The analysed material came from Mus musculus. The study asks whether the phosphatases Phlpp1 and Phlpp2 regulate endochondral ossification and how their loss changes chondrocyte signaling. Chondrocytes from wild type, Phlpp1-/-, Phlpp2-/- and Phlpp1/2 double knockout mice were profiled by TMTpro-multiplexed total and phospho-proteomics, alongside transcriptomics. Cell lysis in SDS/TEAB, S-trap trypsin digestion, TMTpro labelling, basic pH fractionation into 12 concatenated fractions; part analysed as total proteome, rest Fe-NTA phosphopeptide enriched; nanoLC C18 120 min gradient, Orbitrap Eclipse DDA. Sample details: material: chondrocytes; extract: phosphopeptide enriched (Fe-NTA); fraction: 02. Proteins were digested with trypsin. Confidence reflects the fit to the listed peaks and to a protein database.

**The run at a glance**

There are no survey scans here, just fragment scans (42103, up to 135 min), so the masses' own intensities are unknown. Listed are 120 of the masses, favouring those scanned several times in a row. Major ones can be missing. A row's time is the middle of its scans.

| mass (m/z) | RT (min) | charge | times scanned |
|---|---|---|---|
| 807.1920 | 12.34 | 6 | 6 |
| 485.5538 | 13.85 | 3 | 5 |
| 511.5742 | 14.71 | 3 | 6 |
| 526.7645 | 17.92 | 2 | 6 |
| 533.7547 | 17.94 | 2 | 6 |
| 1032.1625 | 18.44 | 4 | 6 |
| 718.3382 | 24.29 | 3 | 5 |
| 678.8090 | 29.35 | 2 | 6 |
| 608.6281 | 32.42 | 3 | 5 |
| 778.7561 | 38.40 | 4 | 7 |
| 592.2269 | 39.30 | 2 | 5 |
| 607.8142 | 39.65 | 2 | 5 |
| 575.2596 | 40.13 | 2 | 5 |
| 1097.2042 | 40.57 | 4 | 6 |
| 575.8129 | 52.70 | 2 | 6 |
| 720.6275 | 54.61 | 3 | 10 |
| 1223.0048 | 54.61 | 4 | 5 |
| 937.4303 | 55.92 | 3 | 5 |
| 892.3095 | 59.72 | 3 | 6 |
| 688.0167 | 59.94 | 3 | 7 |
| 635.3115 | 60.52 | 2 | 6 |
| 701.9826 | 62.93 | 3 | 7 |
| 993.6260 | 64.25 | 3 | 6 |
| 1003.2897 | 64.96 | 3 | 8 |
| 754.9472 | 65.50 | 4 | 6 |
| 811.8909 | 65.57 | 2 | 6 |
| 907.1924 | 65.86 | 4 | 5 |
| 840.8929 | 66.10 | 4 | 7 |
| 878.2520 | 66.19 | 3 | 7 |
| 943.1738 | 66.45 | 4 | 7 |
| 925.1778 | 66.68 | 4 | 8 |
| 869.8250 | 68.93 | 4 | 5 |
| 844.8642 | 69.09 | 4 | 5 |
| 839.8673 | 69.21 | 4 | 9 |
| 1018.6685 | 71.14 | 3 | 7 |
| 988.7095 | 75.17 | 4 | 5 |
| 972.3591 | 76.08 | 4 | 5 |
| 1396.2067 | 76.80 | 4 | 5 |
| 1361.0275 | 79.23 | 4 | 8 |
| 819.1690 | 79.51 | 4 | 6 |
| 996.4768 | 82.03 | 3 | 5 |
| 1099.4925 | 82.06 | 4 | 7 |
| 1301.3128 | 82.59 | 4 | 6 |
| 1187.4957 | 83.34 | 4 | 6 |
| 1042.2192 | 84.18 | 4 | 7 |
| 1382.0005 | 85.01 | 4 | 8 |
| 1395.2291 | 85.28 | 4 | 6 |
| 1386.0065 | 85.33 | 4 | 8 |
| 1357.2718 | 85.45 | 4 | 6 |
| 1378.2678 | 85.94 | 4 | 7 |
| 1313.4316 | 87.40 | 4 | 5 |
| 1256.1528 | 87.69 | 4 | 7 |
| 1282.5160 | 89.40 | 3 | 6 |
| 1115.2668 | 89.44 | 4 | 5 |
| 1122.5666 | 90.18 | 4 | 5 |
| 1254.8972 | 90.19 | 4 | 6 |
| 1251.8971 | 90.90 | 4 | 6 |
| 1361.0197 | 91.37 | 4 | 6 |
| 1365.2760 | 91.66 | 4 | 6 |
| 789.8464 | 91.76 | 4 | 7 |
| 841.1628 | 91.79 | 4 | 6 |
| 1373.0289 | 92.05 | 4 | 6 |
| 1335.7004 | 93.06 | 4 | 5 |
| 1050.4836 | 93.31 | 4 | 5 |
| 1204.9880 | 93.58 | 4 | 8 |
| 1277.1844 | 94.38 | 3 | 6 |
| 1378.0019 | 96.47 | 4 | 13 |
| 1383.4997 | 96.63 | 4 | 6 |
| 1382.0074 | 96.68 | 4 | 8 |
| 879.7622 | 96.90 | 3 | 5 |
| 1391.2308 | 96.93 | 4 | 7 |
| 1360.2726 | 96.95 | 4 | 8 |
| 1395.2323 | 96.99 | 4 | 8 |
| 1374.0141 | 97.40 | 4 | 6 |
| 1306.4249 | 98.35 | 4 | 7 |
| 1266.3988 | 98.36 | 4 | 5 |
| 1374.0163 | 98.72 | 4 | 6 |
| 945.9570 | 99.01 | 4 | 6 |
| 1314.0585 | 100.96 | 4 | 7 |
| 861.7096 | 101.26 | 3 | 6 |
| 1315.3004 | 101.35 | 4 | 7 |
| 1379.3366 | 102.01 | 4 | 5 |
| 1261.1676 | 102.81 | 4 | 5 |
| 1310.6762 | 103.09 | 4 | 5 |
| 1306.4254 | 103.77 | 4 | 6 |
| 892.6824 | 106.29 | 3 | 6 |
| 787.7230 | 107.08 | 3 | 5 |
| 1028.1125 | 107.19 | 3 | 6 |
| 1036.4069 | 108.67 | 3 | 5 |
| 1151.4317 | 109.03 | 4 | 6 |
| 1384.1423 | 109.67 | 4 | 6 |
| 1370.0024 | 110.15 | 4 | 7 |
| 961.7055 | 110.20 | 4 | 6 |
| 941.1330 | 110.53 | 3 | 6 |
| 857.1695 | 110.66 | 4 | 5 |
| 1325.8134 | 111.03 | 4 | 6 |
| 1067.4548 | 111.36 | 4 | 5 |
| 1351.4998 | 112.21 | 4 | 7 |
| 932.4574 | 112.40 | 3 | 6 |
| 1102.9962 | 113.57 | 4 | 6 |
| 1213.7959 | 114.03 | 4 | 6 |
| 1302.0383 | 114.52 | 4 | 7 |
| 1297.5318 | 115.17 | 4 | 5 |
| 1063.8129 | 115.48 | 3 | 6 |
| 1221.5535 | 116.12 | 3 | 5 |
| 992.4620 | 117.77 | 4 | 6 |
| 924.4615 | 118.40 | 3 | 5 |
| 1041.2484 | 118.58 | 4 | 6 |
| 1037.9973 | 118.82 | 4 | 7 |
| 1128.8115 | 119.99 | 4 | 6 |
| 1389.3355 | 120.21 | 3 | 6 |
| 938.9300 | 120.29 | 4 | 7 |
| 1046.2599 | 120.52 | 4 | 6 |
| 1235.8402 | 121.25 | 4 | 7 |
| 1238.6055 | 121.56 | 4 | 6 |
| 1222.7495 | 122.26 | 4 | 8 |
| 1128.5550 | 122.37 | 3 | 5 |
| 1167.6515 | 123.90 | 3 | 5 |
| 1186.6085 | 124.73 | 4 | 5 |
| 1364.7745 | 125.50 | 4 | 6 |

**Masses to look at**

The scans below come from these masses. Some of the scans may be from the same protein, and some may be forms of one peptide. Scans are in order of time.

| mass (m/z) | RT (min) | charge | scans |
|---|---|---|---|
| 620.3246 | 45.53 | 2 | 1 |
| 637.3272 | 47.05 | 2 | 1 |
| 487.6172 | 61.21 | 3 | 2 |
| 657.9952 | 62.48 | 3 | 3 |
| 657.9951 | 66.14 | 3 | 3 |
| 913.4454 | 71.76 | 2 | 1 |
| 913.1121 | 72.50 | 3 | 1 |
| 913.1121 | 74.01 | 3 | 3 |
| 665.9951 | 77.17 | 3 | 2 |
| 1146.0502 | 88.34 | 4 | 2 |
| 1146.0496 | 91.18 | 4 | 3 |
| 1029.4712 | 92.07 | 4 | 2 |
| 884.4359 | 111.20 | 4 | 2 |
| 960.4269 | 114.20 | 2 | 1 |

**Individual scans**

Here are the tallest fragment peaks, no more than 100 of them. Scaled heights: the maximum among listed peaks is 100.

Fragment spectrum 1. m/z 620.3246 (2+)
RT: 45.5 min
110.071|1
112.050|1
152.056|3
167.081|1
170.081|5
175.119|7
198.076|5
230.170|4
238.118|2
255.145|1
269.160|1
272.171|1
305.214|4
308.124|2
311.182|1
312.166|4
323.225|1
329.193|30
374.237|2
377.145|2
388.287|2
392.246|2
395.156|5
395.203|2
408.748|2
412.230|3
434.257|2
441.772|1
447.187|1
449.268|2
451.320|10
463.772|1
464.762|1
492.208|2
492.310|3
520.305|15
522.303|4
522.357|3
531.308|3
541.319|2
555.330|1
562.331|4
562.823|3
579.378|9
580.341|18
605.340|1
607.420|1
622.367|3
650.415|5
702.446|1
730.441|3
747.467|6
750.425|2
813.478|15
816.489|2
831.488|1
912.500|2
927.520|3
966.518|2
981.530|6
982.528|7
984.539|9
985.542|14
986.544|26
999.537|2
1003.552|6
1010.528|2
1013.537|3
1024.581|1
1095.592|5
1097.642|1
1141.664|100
Top candidate: (tmtpro)-SGAPLT(ph)PGR (99%)
Ions assigned: 175.119 (y1), 305.214 (whole tag), 311.182 (y3-H2O), 312.166 (y3-NH3), 329.193 (y3), 392.246 (b1), 412.230 (y4-H3PO4), 449.268 (b2), 492.310 (a3), 520.305 (b3), 622.367 (y6-H3PO4), 702.446 (a5), 730.441 (b5), 750.425 (y8-H3PO4), 813.478 (b6-H3PO4)

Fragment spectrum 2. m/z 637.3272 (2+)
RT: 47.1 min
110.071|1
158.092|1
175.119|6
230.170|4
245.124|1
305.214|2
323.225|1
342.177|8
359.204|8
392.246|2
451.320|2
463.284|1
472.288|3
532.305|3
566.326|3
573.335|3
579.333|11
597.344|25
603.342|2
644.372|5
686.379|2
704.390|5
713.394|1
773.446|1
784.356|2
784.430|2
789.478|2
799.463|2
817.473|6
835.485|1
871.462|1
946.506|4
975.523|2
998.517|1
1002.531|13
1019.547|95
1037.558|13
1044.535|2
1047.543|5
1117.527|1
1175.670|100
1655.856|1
Top candidate: (tmtpro)-SAS(ph)ATLPSR (99%)
Ions assigned: 158.092 (y1-NH3), 175.119 (y1), 245.124 (y2-NH3), 305.214 (whole tag), 342.177 (y3-NH3), 359.204 (y3), 392.246 (b1), 463.284 (b2), 472.288 (y4), 532.305 (b3-H3PO4), 573.335 (y5), 603.342 (b4-H3PO4), 644.372 (y6), 704.390 (b5-H3PO4), 713.394 (y7-H3PO4), 784.356 (b5-H2O), 784.430 (y8-H3PO4), 817.473 (b6-H3PO4)

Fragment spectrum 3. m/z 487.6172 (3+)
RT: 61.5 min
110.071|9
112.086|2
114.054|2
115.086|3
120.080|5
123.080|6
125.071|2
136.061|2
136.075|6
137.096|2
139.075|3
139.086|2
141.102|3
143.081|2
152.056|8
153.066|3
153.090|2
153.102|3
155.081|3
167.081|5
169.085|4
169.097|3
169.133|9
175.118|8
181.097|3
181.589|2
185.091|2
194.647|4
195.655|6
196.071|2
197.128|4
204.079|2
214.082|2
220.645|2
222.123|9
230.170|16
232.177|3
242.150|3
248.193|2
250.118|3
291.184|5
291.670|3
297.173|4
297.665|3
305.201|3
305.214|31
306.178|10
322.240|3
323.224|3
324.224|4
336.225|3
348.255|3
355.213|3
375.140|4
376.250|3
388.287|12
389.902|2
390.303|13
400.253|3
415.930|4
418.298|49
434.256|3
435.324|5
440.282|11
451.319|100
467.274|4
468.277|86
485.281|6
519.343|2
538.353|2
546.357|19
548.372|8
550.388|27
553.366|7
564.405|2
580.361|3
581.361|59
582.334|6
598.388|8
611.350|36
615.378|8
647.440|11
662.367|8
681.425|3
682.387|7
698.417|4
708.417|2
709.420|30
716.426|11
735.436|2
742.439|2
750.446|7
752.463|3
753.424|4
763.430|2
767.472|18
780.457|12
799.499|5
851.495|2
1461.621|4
Top candidate: (tmtpro)-IQST(ph)PVK(tmtpro) (55%) or (tmtpro)-IQS(ph)TPVK(tmtpro) (40%)
These differ only in where the modification sits.
Ions assigned (first sequence): 305.214 (whole tag), 324.224 (y3 2+), 390.303 (a1), 418.298 (b1), 451.319 (y1), 546.357 (b2), 550.388 (y2), 615.378 (b3-H2O), 647.440 (y3), 716.426 (b4-H3PO4)

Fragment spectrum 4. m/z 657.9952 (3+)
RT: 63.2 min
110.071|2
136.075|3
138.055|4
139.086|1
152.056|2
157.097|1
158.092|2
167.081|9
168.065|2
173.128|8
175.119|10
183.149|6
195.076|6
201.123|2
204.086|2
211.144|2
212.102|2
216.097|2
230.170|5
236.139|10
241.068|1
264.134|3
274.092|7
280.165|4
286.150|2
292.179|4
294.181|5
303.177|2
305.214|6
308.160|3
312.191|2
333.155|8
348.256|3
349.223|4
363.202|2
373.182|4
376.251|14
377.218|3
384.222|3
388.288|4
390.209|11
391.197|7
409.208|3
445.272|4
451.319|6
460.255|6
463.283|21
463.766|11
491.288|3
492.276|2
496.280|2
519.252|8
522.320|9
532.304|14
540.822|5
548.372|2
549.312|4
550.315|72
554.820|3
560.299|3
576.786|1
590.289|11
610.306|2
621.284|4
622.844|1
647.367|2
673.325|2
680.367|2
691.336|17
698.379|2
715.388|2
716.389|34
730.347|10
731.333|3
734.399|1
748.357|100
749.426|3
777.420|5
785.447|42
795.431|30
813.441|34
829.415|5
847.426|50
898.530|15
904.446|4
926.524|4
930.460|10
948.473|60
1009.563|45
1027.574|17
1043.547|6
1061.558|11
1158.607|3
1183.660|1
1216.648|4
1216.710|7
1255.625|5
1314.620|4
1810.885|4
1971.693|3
Top candidate: (tmtpro)-ASSPS(ph)PLTVGTAESQR (99%)
Ions assigned: 157.097 (internal VG), 158.092 (y1-NH3), 173.128 (internal TV-CO), 175.119 (y1), 183.149 (internal PL-CO), 201.123 (internal TV), 211.144 (internal PL), 216.097 (internal SQ), 286.150 (y2-NH3), 294.181 (internal PLT-H2O), 303.177 (y2), 305.214 (whole tag), 312.191 (internal PLT), 348.256 (a1), 373.182 (y3-NH3), 376.251 (b1), 390.209 (y3), 445.272 (b2-H2O), 463.283 (b2), 519.252 (y4), 522.320 (a3), 532.304 (b3-H2O), 550.315 (b3), 590.289 (y5), 647.367 (b4), 673.325 (y6-H2O), 691.336 (y6), 716.389 (b5-H3PO4), 730.347 (y7-H2O), 731.333 (y7-NH3), 748.357 (y7), 813.441 (b6-H3PO4), 829.415 (y8-H2O), 847.426 (y8), 926.524 (b7-H3PO4), 930.460 (y9-H2O), 948.473 (y9), 1027.574 (b8-H3PO4), 1043.547 (y10-H2O), 1061.558 (y10), 1158.607 (y11), 1183.660 (b10-H3PO4)

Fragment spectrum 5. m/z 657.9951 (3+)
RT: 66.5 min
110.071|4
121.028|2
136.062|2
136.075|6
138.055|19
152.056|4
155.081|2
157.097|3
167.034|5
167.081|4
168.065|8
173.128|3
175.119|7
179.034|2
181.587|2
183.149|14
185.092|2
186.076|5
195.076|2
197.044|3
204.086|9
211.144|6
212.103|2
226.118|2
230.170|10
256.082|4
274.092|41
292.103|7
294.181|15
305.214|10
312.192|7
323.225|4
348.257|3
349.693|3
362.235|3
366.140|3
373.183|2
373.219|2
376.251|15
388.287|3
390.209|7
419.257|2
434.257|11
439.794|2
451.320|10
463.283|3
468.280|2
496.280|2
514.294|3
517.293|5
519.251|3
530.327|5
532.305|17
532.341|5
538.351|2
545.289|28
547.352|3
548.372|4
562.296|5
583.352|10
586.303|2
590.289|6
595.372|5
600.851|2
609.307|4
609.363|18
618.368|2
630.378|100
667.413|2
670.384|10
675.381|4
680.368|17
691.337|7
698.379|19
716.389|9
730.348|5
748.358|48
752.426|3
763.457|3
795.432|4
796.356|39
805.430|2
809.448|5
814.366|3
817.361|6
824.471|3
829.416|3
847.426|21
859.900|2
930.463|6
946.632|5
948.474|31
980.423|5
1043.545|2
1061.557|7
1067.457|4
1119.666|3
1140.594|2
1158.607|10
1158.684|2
The same precursor as scan 4, but 3 min later. A modification may sit on another residue here, which would move the fragments between the two sites. The peaks in common include that scan's y4, y5, y6, y7, y8, y9, y10 and y11.
Top candidate: (tmtpro)-ASS(ph)PSPLTVGTAESQR (95%)
Ions assigned: 175.119 (y1), 294.181 (internal PLT-H2O), 305.214 (whole tag), 312.192 (internal PLT), 348.257 (a1), 373.183 (y3-NH3), 376.251 (b1), 390.209 (y3), 463.283 (b2), 468.280 (internal PLTVG), 519.251 (y4), 532.305 (b3-H3PO4), 590.289 (y5), 691.337 (y6), 716.389 (b5-H3PO4), 730.348 (y7-H2O), 748.358 (y7), 796.356 (b5-H2O), 814.366 (b5), 829.416 (y8-H2O), 847.426 (y8), 930.463 (y9-H2O), 948.474 (y9), 1043.545 (y10-H2O), 1061.557 (y10), 1140.594 (y11-H2O), 1158.607 (y11)

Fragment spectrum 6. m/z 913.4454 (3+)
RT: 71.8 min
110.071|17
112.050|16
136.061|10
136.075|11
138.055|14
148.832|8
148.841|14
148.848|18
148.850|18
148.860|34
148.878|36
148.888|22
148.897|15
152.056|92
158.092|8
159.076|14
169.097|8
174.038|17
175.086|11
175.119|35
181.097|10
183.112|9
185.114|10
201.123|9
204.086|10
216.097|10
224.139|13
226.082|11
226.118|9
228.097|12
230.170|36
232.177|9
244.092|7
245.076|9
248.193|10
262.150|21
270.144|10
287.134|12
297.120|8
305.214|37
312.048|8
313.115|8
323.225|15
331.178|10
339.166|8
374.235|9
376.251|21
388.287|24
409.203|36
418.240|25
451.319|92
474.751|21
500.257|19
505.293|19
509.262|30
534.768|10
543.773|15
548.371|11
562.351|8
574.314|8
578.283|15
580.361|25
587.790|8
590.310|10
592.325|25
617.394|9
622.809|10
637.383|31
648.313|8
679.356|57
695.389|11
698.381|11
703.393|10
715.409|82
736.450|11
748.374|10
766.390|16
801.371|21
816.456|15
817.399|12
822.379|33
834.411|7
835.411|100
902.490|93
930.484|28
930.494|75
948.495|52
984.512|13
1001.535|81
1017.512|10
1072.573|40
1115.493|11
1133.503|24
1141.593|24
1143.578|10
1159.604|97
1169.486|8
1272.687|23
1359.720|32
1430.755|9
Top candidate: (tmtpro)-AESSSS(ph)ISSSASLSAANTPTVGVSR picked at isotope +1 (95%)
Ions assigned: 158.092 (y1-NH3), 159.076 (internal SA), 175.119 (y1), 183.112 (internal IS-H2O), 201.123 (internal IS), 216.097 (internal NT), 262.150 (y2), 287.134 (internal ANT), 305.214 (whole tag), 376.251 (b1), 418.240 (y4), 505.293 (b2), 574.314 (b3-H2O), 592.325 (b3), 679.356 (b4), 698.381 (y7-NH3), 715.409 (y7), 748.374 (b5-H2O), 766.390 (b5), 816.456 (y8), 835.411 (b6-H3PO4), 930.494 (y9), 948.495 (b7-H3PO4), 984.512 (y10-NH3), 1001.535 (y10), 1072.573 (y11), 1115.493 (b8-H2O), 1133.503 (b8), 1141.593 (y12-H2O), 1159.604 (y12), 1272.687 (y13), 1359.720 (y14), 1430.755 (y15)

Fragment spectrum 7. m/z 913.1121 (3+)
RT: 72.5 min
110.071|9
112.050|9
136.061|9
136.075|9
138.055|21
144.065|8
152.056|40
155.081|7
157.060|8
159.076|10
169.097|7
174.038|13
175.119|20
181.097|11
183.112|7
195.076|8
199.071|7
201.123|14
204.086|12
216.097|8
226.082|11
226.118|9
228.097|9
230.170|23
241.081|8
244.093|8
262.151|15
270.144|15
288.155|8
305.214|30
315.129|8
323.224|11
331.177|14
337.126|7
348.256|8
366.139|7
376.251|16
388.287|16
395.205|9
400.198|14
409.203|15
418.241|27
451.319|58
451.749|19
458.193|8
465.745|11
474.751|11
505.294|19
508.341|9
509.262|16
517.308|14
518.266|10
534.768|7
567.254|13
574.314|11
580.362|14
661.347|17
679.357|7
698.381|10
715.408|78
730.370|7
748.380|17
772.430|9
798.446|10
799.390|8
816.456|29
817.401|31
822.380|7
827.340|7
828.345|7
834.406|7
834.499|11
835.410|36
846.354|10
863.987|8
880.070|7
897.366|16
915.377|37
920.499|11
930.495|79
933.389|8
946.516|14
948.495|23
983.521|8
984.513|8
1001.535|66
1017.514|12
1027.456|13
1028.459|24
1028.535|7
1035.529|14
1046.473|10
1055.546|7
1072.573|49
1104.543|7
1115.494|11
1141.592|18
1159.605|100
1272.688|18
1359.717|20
Top candidate: (tmtpro)-AES(ph)SSSISSSASLSAANTPTVGVSR (85%) or (tmtpro)-AESS(ph)SSISSSASLSAANTPTVGVSR (5%) or (tmtpro)-AESSS(ph)SISSSASLSAANTPTVGVSR (5%)
These differ only in where the modification sits.
Ions assigned (first sequence): 159.076 (internal SA), 175.119 (y1), 183.112 (internal SI-H2O), 201.123 (internal SI), 216.097 (internal NT), 262.151 (y2), 270.144 (internal SSI-H2O), 288.155 (internal SSI), 305.214 (whole tag), 348.256 (a1), 376.251 (b1), 418.241 (y4), 505.294 (b2), 517.308 (y5), 574.314 (b3-H3PO4), 661.347 (b4-H3PO4), 698.381 (y7-NH3), 715.408 (y7), 748.380 (b5-H3PO4), 798.446 (y8-H2O), 816.456 (y8), 828.345 (b5-H2O), 835.410 (b6-H3PO4), 846.354 (b5), 915.377 (b6-H2O), 930.495 (y9), 933.389 (b6), 948.495 (b7-H3PO4), 983.521 (y10-H2O), 984.513 (y10-NH3), 1001.535 (y10), 1028.459 (b7-H2O), 1035.529 (b8-H3PO4), 1046.473 (b7), 1055.546 (y11-NH3), 1072.573 (y11), 1115.494 (b8-H2O), 1141.592 (y12-H2O), 1159.605 (y12), 1272.688 (y13), 1359.717 (y14)

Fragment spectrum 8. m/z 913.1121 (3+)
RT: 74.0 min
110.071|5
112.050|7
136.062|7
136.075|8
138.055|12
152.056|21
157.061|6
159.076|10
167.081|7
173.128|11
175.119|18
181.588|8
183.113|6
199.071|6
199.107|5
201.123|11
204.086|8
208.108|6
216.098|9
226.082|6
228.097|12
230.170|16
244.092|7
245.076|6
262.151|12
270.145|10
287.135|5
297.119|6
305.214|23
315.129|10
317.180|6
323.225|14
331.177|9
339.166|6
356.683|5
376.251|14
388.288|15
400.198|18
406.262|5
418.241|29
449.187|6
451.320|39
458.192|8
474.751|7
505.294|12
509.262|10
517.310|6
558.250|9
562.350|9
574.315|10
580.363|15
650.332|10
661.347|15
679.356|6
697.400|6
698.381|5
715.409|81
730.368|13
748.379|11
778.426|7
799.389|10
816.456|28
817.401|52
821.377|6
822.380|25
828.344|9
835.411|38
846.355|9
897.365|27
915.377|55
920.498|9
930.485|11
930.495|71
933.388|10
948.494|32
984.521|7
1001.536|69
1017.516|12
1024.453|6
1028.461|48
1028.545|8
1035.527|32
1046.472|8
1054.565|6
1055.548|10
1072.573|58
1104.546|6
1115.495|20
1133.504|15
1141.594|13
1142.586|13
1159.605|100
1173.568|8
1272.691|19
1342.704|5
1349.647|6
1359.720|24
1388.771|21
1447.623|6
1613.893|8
Same precursor as scan 7, but 2 min later. Shared peaks include that scan's y7, y8, y9, y10, y11, y12, y13 and y14.
Top candidate: (tmtpro)-AES(ph)SSSISSSASLSAANTPTVGVSR (85%) or (tmtpro)-AESS(ph)SSISSSASLSAANTPTVGVSR (5%)
These differ only in where the modification sits.
Ions assigned (first sequence): 159.076 (internal SA), 173.128 (internal SI-CO), 175.119 (y1), 183.113 (internal SI-H2O), 199.107 (internal TP), 201.123 (internal SI), 216.098 (internal NT), 262.151 (y2), 287.135 (internal ANT), 305.214 (whole tag), 376.251 (b1), 418.241 (y4), 505.294 (b2), 517.310 (y5), 574.315 (b3-H3PO4), 661.347 (b4-H3PO4), 697.400 (y7-H2O), 698.381 (y7-NH3), 715.409 (y7), 748.379 (b5-H3PO4), 816.456 (y8), 828.344 (b5-H2O), 835.411 (b6-H3PO4), 846.355 (b5), 915.377 (b6-H2O), 930.495 (y9), 933.388 (b6), 948.494 (b7-H3PO4), 1001.536 (y10), 1028.461 (b7-H2O), 1035.527 (b8-H3PO4), 1046.472 (b7), 1054.565 (y11-H2O), 1055.548 (y11-NH3), 1072.573 (y11), 1115.495 (b8-H2O), 1133.504 (b8), 1141.594 (y12-H2O), 1142.586 (y12-NH3), 1159.605 (y12), 1272.691 (y13), 1342.704 (y14-NH3), 1359.720 (y14), 1447.623 (b12-H2O)

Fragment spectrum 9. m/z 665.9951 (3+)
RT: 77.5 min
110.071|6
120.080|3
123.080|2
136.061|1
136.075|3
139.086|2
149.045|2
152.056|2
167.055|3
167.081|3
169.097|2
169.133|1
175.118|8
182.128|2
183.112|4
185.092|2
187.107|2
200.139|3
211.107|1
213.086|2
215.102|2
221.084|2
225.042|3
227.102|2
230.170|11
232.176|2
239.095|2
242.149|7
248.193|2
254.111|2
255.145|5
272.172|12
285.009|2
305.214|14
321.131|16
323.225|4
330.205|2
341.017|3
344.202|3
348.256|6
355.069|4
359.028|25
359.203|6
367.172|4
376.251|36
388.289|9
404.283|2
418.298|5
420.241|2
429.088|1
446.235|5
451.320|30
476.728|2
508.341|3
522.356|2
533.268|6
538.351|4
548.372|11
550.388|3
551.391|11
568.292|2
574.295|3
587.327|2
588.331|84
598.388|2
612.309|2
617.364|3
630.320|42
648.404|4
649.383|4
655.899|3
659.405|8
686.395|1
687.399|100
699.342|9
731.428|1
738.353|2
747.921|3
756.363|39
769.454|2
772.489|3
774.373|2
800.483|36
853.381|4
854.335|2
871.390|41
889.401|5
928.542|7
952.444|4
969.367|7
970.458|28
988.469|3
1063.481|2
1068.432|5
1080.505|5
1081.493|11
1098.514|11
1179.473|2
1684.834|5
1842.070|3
Top candidate: (tmtpro)-APDVLQVDGS(ph)PSSSPR (99%)
Ions assigned: 167.081 (internal PS-H2O), 175.118 (y1), 185.092 (internal PS), 187.107 (internal DV-CO), 213.086 (internal PD), 215.102 (internal DV), 242.149 (internal LQ), 255.145 (y2-NH3), 272.172 (y2), 305.214 (whole tag), 348.256 (a1), 359.203 (y3), 376.251 (b1), 446.235 (y4), 533.268 (y5), 588.331 (b3), 612.309 (y6-H2O), 630.320 (y6), 659.405 (a4), 687.399 (b4), 699.342 (y7-H3PO4), 756.363 (y8-H3PO4), 772.489 (a5), 800.483 (b5), 854.335 (y8), 871.390 (y9-H3PO4), 928.542 (b6), 969.367 (y9), 970.458 (y10-H3PO4), 1068.432 (y10), 1098.514 (y11-H3PO4), 1179.473 (y11-NH3)

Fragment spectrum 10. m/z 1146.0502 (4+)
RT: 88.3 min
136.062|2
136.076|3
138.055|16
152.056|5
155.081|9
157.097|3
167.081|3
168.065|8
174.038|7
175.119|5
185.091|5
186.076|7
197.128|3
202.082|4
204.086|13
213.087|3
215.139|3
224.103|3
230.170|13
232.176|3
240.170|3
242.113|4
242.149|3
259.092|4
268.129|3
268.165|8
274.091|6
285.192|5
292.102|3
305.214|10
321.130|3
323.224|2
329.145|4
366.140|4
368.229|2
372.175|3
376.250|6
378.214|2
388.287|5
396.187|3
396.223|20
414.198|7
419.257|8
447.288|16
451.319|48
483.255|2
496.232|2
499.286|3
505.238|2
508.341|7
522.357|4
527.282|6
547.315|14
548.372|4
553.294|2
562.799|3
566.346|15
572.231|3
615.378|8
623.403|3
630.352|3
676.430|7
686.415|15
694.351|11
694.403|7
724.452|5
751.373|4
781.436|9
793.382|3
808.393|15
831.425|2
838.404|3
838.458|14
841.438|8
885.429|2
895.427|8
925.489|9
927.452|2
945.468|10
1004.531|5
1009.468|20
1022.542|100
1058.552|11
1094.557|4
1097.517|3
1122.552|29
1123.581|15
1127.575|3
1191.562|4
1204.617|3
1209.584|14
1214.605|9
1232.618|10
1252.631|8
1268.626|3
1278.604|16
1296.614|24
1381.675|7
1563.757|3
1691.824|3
Top candidate: (tmtpro)-NQM(ox)GGSNISSPGLQPS(ph)TQLSNLGSTETLEETPSGSQDK(tmtpro) (25%) or (tmtpro)-NQM(ox)GGSNISSPGLQPSTQLS(ph)NLGSTETLEETPSGSQDK(tmtpro) (20%) or (tmtpro)-NQM(ox)GGSNISSPGLQPSTQLSNLGS(ph)TETLEETPSGSQDK(tmtpro) (20%) or (tmtpro)-NQM(ox)GGSNISSPGLQPSTQLSNLGST(ph)ETLEETPSGSQDK(tmtpro) (10%) or anything else (25%)
These differ only in where the modification sits.
Ions assigned (first sequence): 155.081 (internal PG), 157.097 (internal SP-CO), 167.081 (internal SP-H2O), 185.091 (internal SP), 197.128 (internal TL-H2O), 202.082 (internal SN), 215.139 (internal TL), 224.103 (internal SPG-H2O), 242.113 (internal SPG), 242.149 (internal LQ), 259.092 (internal EE), 268.165 (internal PGL), 305.214 (whole tag), 329.145 (internal SSPG), 372.175 (internal LEE), 396.223 (internal PGLQ), 419.257 (b1), 451.319 (y1), 547.315 (b2), 553.294 (y8-H2O 2+), 566.346 (y2), 572.231 (internal PSGSQD), 630.352 (b3-CH4SO), 694.351 (b3), 694.403 (y3), 751.373 (b4), 781.436 (y4), 808.393 (b5), 831.425 (b6-CH4SO), 838.458 (y5), 895.427 (b6), 925.489 (y6), 945.468 (b7-CH4SO), 1004.531 (y7-H2O), 1009.468 (b7), 1022.542 (y7), 1058.552 (b8-CH4SO), 1094.557 (a8), 1122.552 (b8), 1123.581 (y8), 1191.562 (b9-H2O), 1209.584 (b9), 1232.618 (b10-CH4SO), 1252.631 (y9), 1268.626 (a10), 1278.604 (b10-H2O), 1296.614 (b10), 1381.675 (y10), 1691.824 (b14)

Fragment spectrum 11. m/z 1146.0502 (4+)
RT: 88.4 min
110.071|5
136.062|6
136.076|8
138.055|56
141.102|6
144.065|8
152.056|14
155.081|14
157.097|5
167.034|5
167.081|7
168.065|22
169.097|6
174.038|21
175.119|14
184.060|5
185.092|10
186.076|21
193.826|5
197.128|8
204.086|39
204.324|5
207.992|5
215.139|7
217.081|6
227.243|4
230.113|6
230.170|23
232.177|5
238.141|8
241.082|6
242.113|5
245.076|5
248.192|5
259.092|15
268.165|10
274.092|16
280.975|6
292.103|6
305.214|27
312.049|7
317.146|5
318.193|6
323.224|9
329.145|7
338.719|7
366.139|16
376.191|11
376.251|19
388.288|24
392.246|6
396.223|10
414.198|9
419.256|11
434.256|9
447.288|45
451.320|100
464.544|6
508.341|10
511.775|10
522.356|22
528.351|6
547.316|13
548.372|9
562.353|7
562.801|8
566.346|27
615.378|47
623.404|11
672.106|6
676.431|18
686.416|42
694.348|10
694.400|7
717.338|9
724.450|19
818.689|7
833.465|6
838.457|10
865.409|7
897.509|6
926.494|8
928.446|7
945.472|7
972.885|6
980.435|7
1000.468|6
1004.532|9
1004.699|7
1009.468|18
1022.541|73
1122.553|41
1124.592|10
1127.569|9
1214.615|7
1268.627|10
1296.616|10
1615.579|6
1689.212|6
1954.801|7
Top candidate: (tmtpro)-NQM(ox)GGSNISSPGLQPSTQLSNLGSTETLEET(ph)PSGSQDK(tmtpro) (20%) or (tmtpro)-NQM(ox)GGSNISSPGLQPS(ph)TQLSNLGSTETLEETPSGSQDK(tmtpro) (15%) or (tmtpro)-NQM(ox)GGSNISSPGLQPSTQLS(ph)NLGSTETLEETPSGSQDK(tmtpro) (15%) or (tmtpro)-NQM(ox)GGSNISSPGLQPSTQLSNLGS(ph)TETLEETPSGSQDK(tmtpro) (10%) or anything else (40%)
These differ only in where the modification sits.
Ions assigned (first sequence): 242.113 (internal SPG), 268.165 (internal PGL), 305.214 (whole tag), 317.146 (internal STQ), 329.145 (internal SSPG), 396.223 (internal PGLQ), 414.198 (internal QPST), 419.256 (b1), 451.320 (y1), 511.775 (y7 2+), 547.316 (b2), 566.346 (y2), 694.348 (b3), 694.400 (y3), 838.457 (y5), 945.472 (b7-CH4SO), 1004.532 (y7-H2O), 1009.468 (b7), 1022.541 (y7), 1122.553 (b8), 1268.627 (a10), 1296.616 (b10)

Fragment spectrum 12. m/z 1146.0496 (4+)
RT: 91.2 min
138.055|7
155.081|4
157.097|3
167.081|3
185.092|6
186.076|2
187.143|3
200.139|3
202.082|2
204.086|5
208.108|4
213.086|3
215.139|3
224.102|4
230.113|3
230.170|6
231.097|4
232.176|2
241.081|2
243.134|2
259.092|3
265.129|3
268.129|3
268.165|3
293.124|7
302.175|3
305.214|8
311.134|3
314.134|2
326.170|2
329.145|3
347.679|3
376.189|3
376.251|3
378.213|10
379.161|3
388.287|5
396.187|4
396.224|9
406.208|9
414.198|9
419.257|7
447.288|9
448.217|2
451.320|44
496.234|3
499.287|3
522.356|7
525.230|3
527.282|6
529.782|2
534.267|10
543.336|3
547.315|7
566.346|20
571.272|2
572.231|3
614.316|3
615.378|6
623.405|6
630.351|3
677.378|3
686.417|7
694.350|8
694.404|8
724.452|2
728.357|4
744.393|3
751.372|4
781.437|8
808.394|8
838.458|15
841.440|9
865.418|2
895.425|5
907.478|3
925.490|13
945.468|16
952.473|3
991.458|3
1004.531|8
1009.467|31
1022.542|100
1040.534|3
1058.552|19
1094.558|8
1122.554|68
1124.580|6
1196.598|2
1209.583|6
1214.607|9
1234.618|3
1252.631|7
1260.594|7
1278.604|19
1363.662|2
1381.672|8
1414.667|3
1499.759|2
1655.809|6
Top candidate: (tmtpro)-NQM(ox)GGSNISS(ph)PGLQPSTQLSNLGSTETLEETPSGSQDK(tmtpro) (55%) or (tmtpro)-NQM(ox)GGSNISSPGLQPSTQLS(ph)NLGSTETLEETPSGSQDK(tmtpro) (10%) or (tmtpro)-NQM(ox)GGSNISSPGLQPSTQLSNLGS(ph)TETLEETPSGSQDK(tmtpro) (10%) or (tmtpro)-NQM(ox)GGSNISSPGLQPS(ph)TQLSNLGSTETLEETPSGSQDK(tmtpro) (10%) or anything else (15%)
These differ only in where the modification sits.
Ions assigned (first sequence): 155.081 (internal PG), 157.097 (internal PS-CO), 167.081 (internal PS-H2O), 185.092 (internal PS), 187.143 (internal TL-CO), 202.082 (internal SN), 213.086 (internal TE-H2O), 215.139 (internal TL), 230.113 (internal TQ), 231.097 (internal TE), 241.081 (internal EE-H2O), 243.134 (internal LE), 259.092 (internal EE), 268.165 (internal PGL), 305.214 (whole tag), 329.145 (internal PSGS), 396.224 (internal PGLQ), 414.198 (internal QPST), 419.257 (b1), 451.320 (y1), 527.282 (internal PSTQL), 547.315 (b2), 566.346 (y2), 572.231 (internal PSGSQD), 614.316 (internal PSTQLS), 630.351 (b3-CH4SO), 677.378 (y3-NH3), 694.350 (b3), 694.404 (y3), 744.393 (b5-CH4SO), 751.372 (b4), 781.437 (y4), 808.394 (b5), 838.458 (y5), 895.425 (b6), 907.478 (y6-H2O), 925.490 (y6), 945.468 (b7-CH4SO), 991.458 (b7-H2O), 1004.531 (y7-H2O), 1009.467 (b7), 1022.542 (y7), 1058.552 (b8-CH4SO), 1094.558 (a8), 1122.554 (b8), 1209.583 (b9), 1234.618 (y9-H2O), 1252.631 (y9), 1278.604 (b10-H3PO4), 1363.662 (y10-H2O), 1381.672 (y10)

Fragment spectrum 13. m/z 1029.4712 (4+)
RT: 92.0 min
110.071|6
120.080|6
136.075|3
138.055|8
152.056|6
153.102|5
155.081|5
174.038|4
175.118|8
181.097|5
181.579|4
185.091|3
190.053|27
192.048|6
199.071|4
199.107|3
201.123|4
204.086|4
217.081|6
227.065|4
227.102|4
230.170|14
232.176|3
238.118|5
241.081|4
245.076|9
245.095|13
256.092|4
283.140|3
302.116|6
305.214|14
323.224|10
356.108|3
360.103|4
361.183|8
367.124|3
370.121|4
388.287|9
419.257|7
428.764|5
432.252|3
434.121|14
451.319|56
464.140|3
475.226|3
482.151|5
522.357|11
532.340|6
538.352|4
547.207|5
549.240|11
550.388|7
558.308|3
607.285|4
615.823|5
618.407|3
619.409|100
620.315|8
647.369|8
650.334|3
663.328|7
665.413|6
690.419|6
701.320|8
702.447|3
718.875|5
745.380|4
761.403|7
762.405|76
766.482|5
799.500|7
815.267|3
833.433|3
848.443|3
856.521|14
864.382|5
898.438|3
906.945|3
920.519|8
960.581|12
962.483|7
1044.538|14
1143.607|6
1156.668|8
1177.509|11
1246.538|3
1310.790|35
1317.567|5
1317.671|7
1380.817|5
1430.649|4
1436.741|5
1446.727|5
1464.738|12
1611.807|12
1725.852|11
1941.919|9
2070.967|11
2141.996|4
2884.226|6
Top candidate: (tmtpro)-GREDPGQVSSFFNSEEAES(ph)GEDEDIVGPM(ox)PAK(tmtpro) (99%)
Ions assigned: 120.080 (immonium F), 155.081 (internal PG), 199.071 (internal SE-H2O), 217.081 (internal SE), 227.065 (internal ED-H2O), 245.076 (internal ED), 245.095 (internal PM(ox)), 283.140 (internal PGQ), 302.116 (internal GPM(ox)), 305.214 (whole tag), 360.103 (internal DED), 432.252 (y5 2+), 451.319 (y1), 522.357 (y2), 615.823 (b9 2+), 619.409 (y3), 650.334 (b10-H2O 2+), 702.447 (y4-CH4SO), 745.380 (b4-NH3), 762.405 (b4), 799.500 (y5-CH4SO), 856.521 (y6-CH4SO), 898.438 (b14-NH3 2+), 906.945 (b14 2+), 920.519 (y6), 1044.538 (b7), 1143.607 (b8), 1317.567 (y21-NH3 2+), 1317.671 (b10), 1436.741 (a11), 1446.727 (b11-H2O), 1464.738 (b11), 1611.807 (b12), 1725.852 (b13), 1941.919 (b15), 2070.967 (b16), 2141.996 (b17)

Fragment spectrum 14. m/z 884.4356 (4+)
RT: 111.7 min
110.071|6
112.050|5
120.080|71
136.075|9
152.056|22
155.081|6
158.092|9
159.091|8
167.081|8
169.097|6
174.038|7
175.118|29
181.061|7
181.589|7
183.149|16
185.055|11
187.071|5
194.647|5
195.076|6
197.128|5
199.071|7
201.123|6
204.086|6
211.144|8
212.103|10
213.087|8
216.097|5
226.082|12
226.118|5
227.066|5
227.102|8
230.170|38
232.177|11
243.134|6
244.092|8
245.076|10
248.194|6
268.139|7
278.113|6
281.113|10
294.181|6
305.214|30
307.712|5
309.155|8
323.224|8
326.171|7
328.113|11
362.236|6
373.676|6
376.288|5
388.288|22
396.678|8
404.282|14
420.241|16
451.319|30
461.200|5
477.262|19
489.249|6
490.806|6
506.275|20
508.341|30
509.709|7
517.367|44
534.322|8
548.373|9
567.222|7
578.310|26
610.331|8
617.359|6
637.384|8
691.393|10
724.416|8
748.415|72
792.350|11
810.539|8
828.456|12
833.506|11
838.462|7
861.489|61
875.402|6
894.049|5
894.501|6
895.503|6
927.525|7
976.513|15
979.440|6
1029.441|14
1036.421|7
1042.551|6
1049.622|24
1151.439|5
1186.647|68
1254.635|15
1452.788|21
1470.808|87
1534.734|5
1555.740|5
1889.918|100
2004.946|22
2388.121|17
Top candidate: (tmtpro)-DK(tmtpro)QSPS(ph)QAN(deam)GC(cam)SDQRPIDILEMLSR (90%)
Ions assigned: 158.092 (y1-NH3), 175.118 (y1), 244.092 (internal AN(deam)G), 305.214 (whole tag), 309.155 (y5-H2O 2+), 326.171 (internal PID), 420.241 (b1), 489.249 (y4-NH3), 490.806 (b3 2+), 506.275 (y4), 534.322 (b4 2+), 617.359 (b6-H3PO4 2+), 861.489 (y7), 976.513 (y8), 1049.622 (b4-H2O), 1186.647 (y10), 1452.788 (y12-H2O), 1470.808 (y12), 1889.918 (y16), 2004.946 (y17)

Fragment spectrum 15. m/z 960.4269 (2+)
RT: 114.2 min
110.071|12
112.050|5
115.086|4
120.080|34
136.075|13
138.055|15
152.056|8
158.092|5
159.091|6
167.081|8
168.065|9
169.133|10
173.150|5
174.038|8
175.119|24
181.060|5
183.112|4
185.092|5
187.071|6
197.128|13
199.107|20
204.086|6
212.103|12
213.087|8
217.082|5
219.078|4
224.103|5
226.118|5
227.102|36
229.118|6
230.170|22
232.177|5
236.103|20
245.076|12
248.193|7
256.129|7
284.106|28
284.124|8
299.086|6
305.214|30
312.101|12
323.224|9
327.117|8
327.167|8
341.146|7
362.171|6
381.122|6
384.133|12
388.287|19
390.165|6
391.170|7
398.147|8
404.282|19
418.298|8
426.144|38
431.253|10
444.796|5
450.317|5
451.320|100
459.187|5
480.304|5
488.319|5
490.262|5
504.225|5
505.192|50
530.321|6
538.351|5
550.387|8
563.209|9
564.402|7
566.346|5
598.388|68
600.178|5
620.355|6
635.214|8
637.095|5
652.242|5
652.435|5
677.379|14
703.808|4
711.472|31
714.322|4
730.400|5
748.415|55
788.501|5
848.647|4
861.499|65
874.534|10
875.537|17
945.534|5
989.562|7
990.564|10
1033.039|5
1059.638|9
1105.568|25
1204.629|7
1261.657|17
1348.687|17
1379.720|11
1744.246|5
Top candidate: (ac)-SSMNPEY(ph)DYLFK(tmtpro) (75%) or (ac)-S(ph)SMNPEYDYLFK(tmtpro) (10%) or (ac)-SS(ph)MNPEYDYLFK(tmtpro) (10%)
These differ only in where the modification sits.
Ions assigned (first sequence): 120.080 (immonium F), 136.075 (immonium Y), 217.082 (b2), 305.214 (whole tag), 341.146 (internal NPE), 451.320 (y1), 598.388 (y2), 635.214 (internal Y(ph)DYL), 711.472 (y3), 874.534 (y4), 989.562 (y5)

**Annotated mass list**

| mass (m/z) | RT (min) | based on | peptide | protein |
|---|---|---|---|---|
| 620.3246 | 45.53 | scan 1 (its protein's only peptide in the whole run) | (tmtpro)-SGAPLT(ph)PGR | Cdip1 (rests on one peptide) |
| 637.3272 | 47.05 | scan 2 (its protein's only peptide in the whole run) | (tmtpro)-SAS(ph)ATLPSR | Riox1 (rests on one peptide) |
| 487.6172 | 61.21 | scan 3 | (tmtpro)-IQST(ph)PVK(tmtpro) (site uncertain) | Rab1a |
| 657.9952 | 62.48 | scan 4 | (tmtpro)-ASSPS(ph)PLTVGTAESQR | Dcp1a |
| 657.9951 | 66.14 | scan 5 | (tmtpro)-ASS(ph)PSPLTVGTAESQR | Dcp1a |
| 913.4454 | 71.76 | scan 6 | (tmtpro)-AESSSS(ph)ISSSASLSAANTPTVGVSR picked at isotope +1 | Fcho2 |
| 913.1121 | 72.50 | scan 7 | (tmtpro)-AES(ph)SSSISSSASLSAANTPTVGVSR (site uncertain) | Fcho2 |
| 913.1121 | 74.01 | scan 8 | (tmtpro)-AES(ph)SSSISSSASLSAANTPTVGVSR (site uncertain) | Fcho2 |
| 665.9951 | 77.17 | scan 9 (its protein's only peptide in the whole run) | (tmtpro)-APDVLQVDGS(ph)PSSSPR | Cux1 (rests on one peptide) |
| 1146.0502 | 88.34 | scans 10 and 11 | (tmtpro)-NQM(ox)GGSNISSPGLQPS(ph)TQLSNLGSTETLEETPSGSQDK(tmtpro) (only a guess) | Dcp1a, if the peptide is right |
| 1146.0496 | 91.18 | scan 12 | (tmtpro)-NQM(ox)GGSNISS(ph)PGLQPSTQLSNLGSTETLEETPSGSQDK(tmtpro) (site uncertain) | Dcp1a |
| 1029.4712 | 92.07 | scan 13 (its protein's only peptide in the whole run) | (tmtpro)-GREDPGQVSSFFNSEEAES(ph)GEDEDIVGPM(ox)PAK(tmtpro) | Gpalpp1 (rests on one peptide) |
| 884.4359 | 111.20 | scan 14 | (tmtpro)-DK(tmtpro)QSPS(ph)QAN(deam)GC(cam)SDQRPIDILEMLSR | Dcp1a |
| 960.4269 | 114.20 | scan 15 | (ac)-SSMNPEY(ph)DYLFK(tmtpro) (site uncertain) | Rab1a |

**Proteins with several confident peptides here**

- Scans 3 and 15: 2 peptides of Ras-related protein Rab-1A (Rab1a, P62821). These scans cover residues 2-13 and 192-198 of its 205 residues.
- Scans 4, 5, 12 and 14: 3 peptides of mRNA-decapping enzyme 1A (Dcp1a, Q91YD3). These scans cover residues 159-183, 191-228 and 541-556 of its 602 residues. Scans 10 and 11 may belong here too.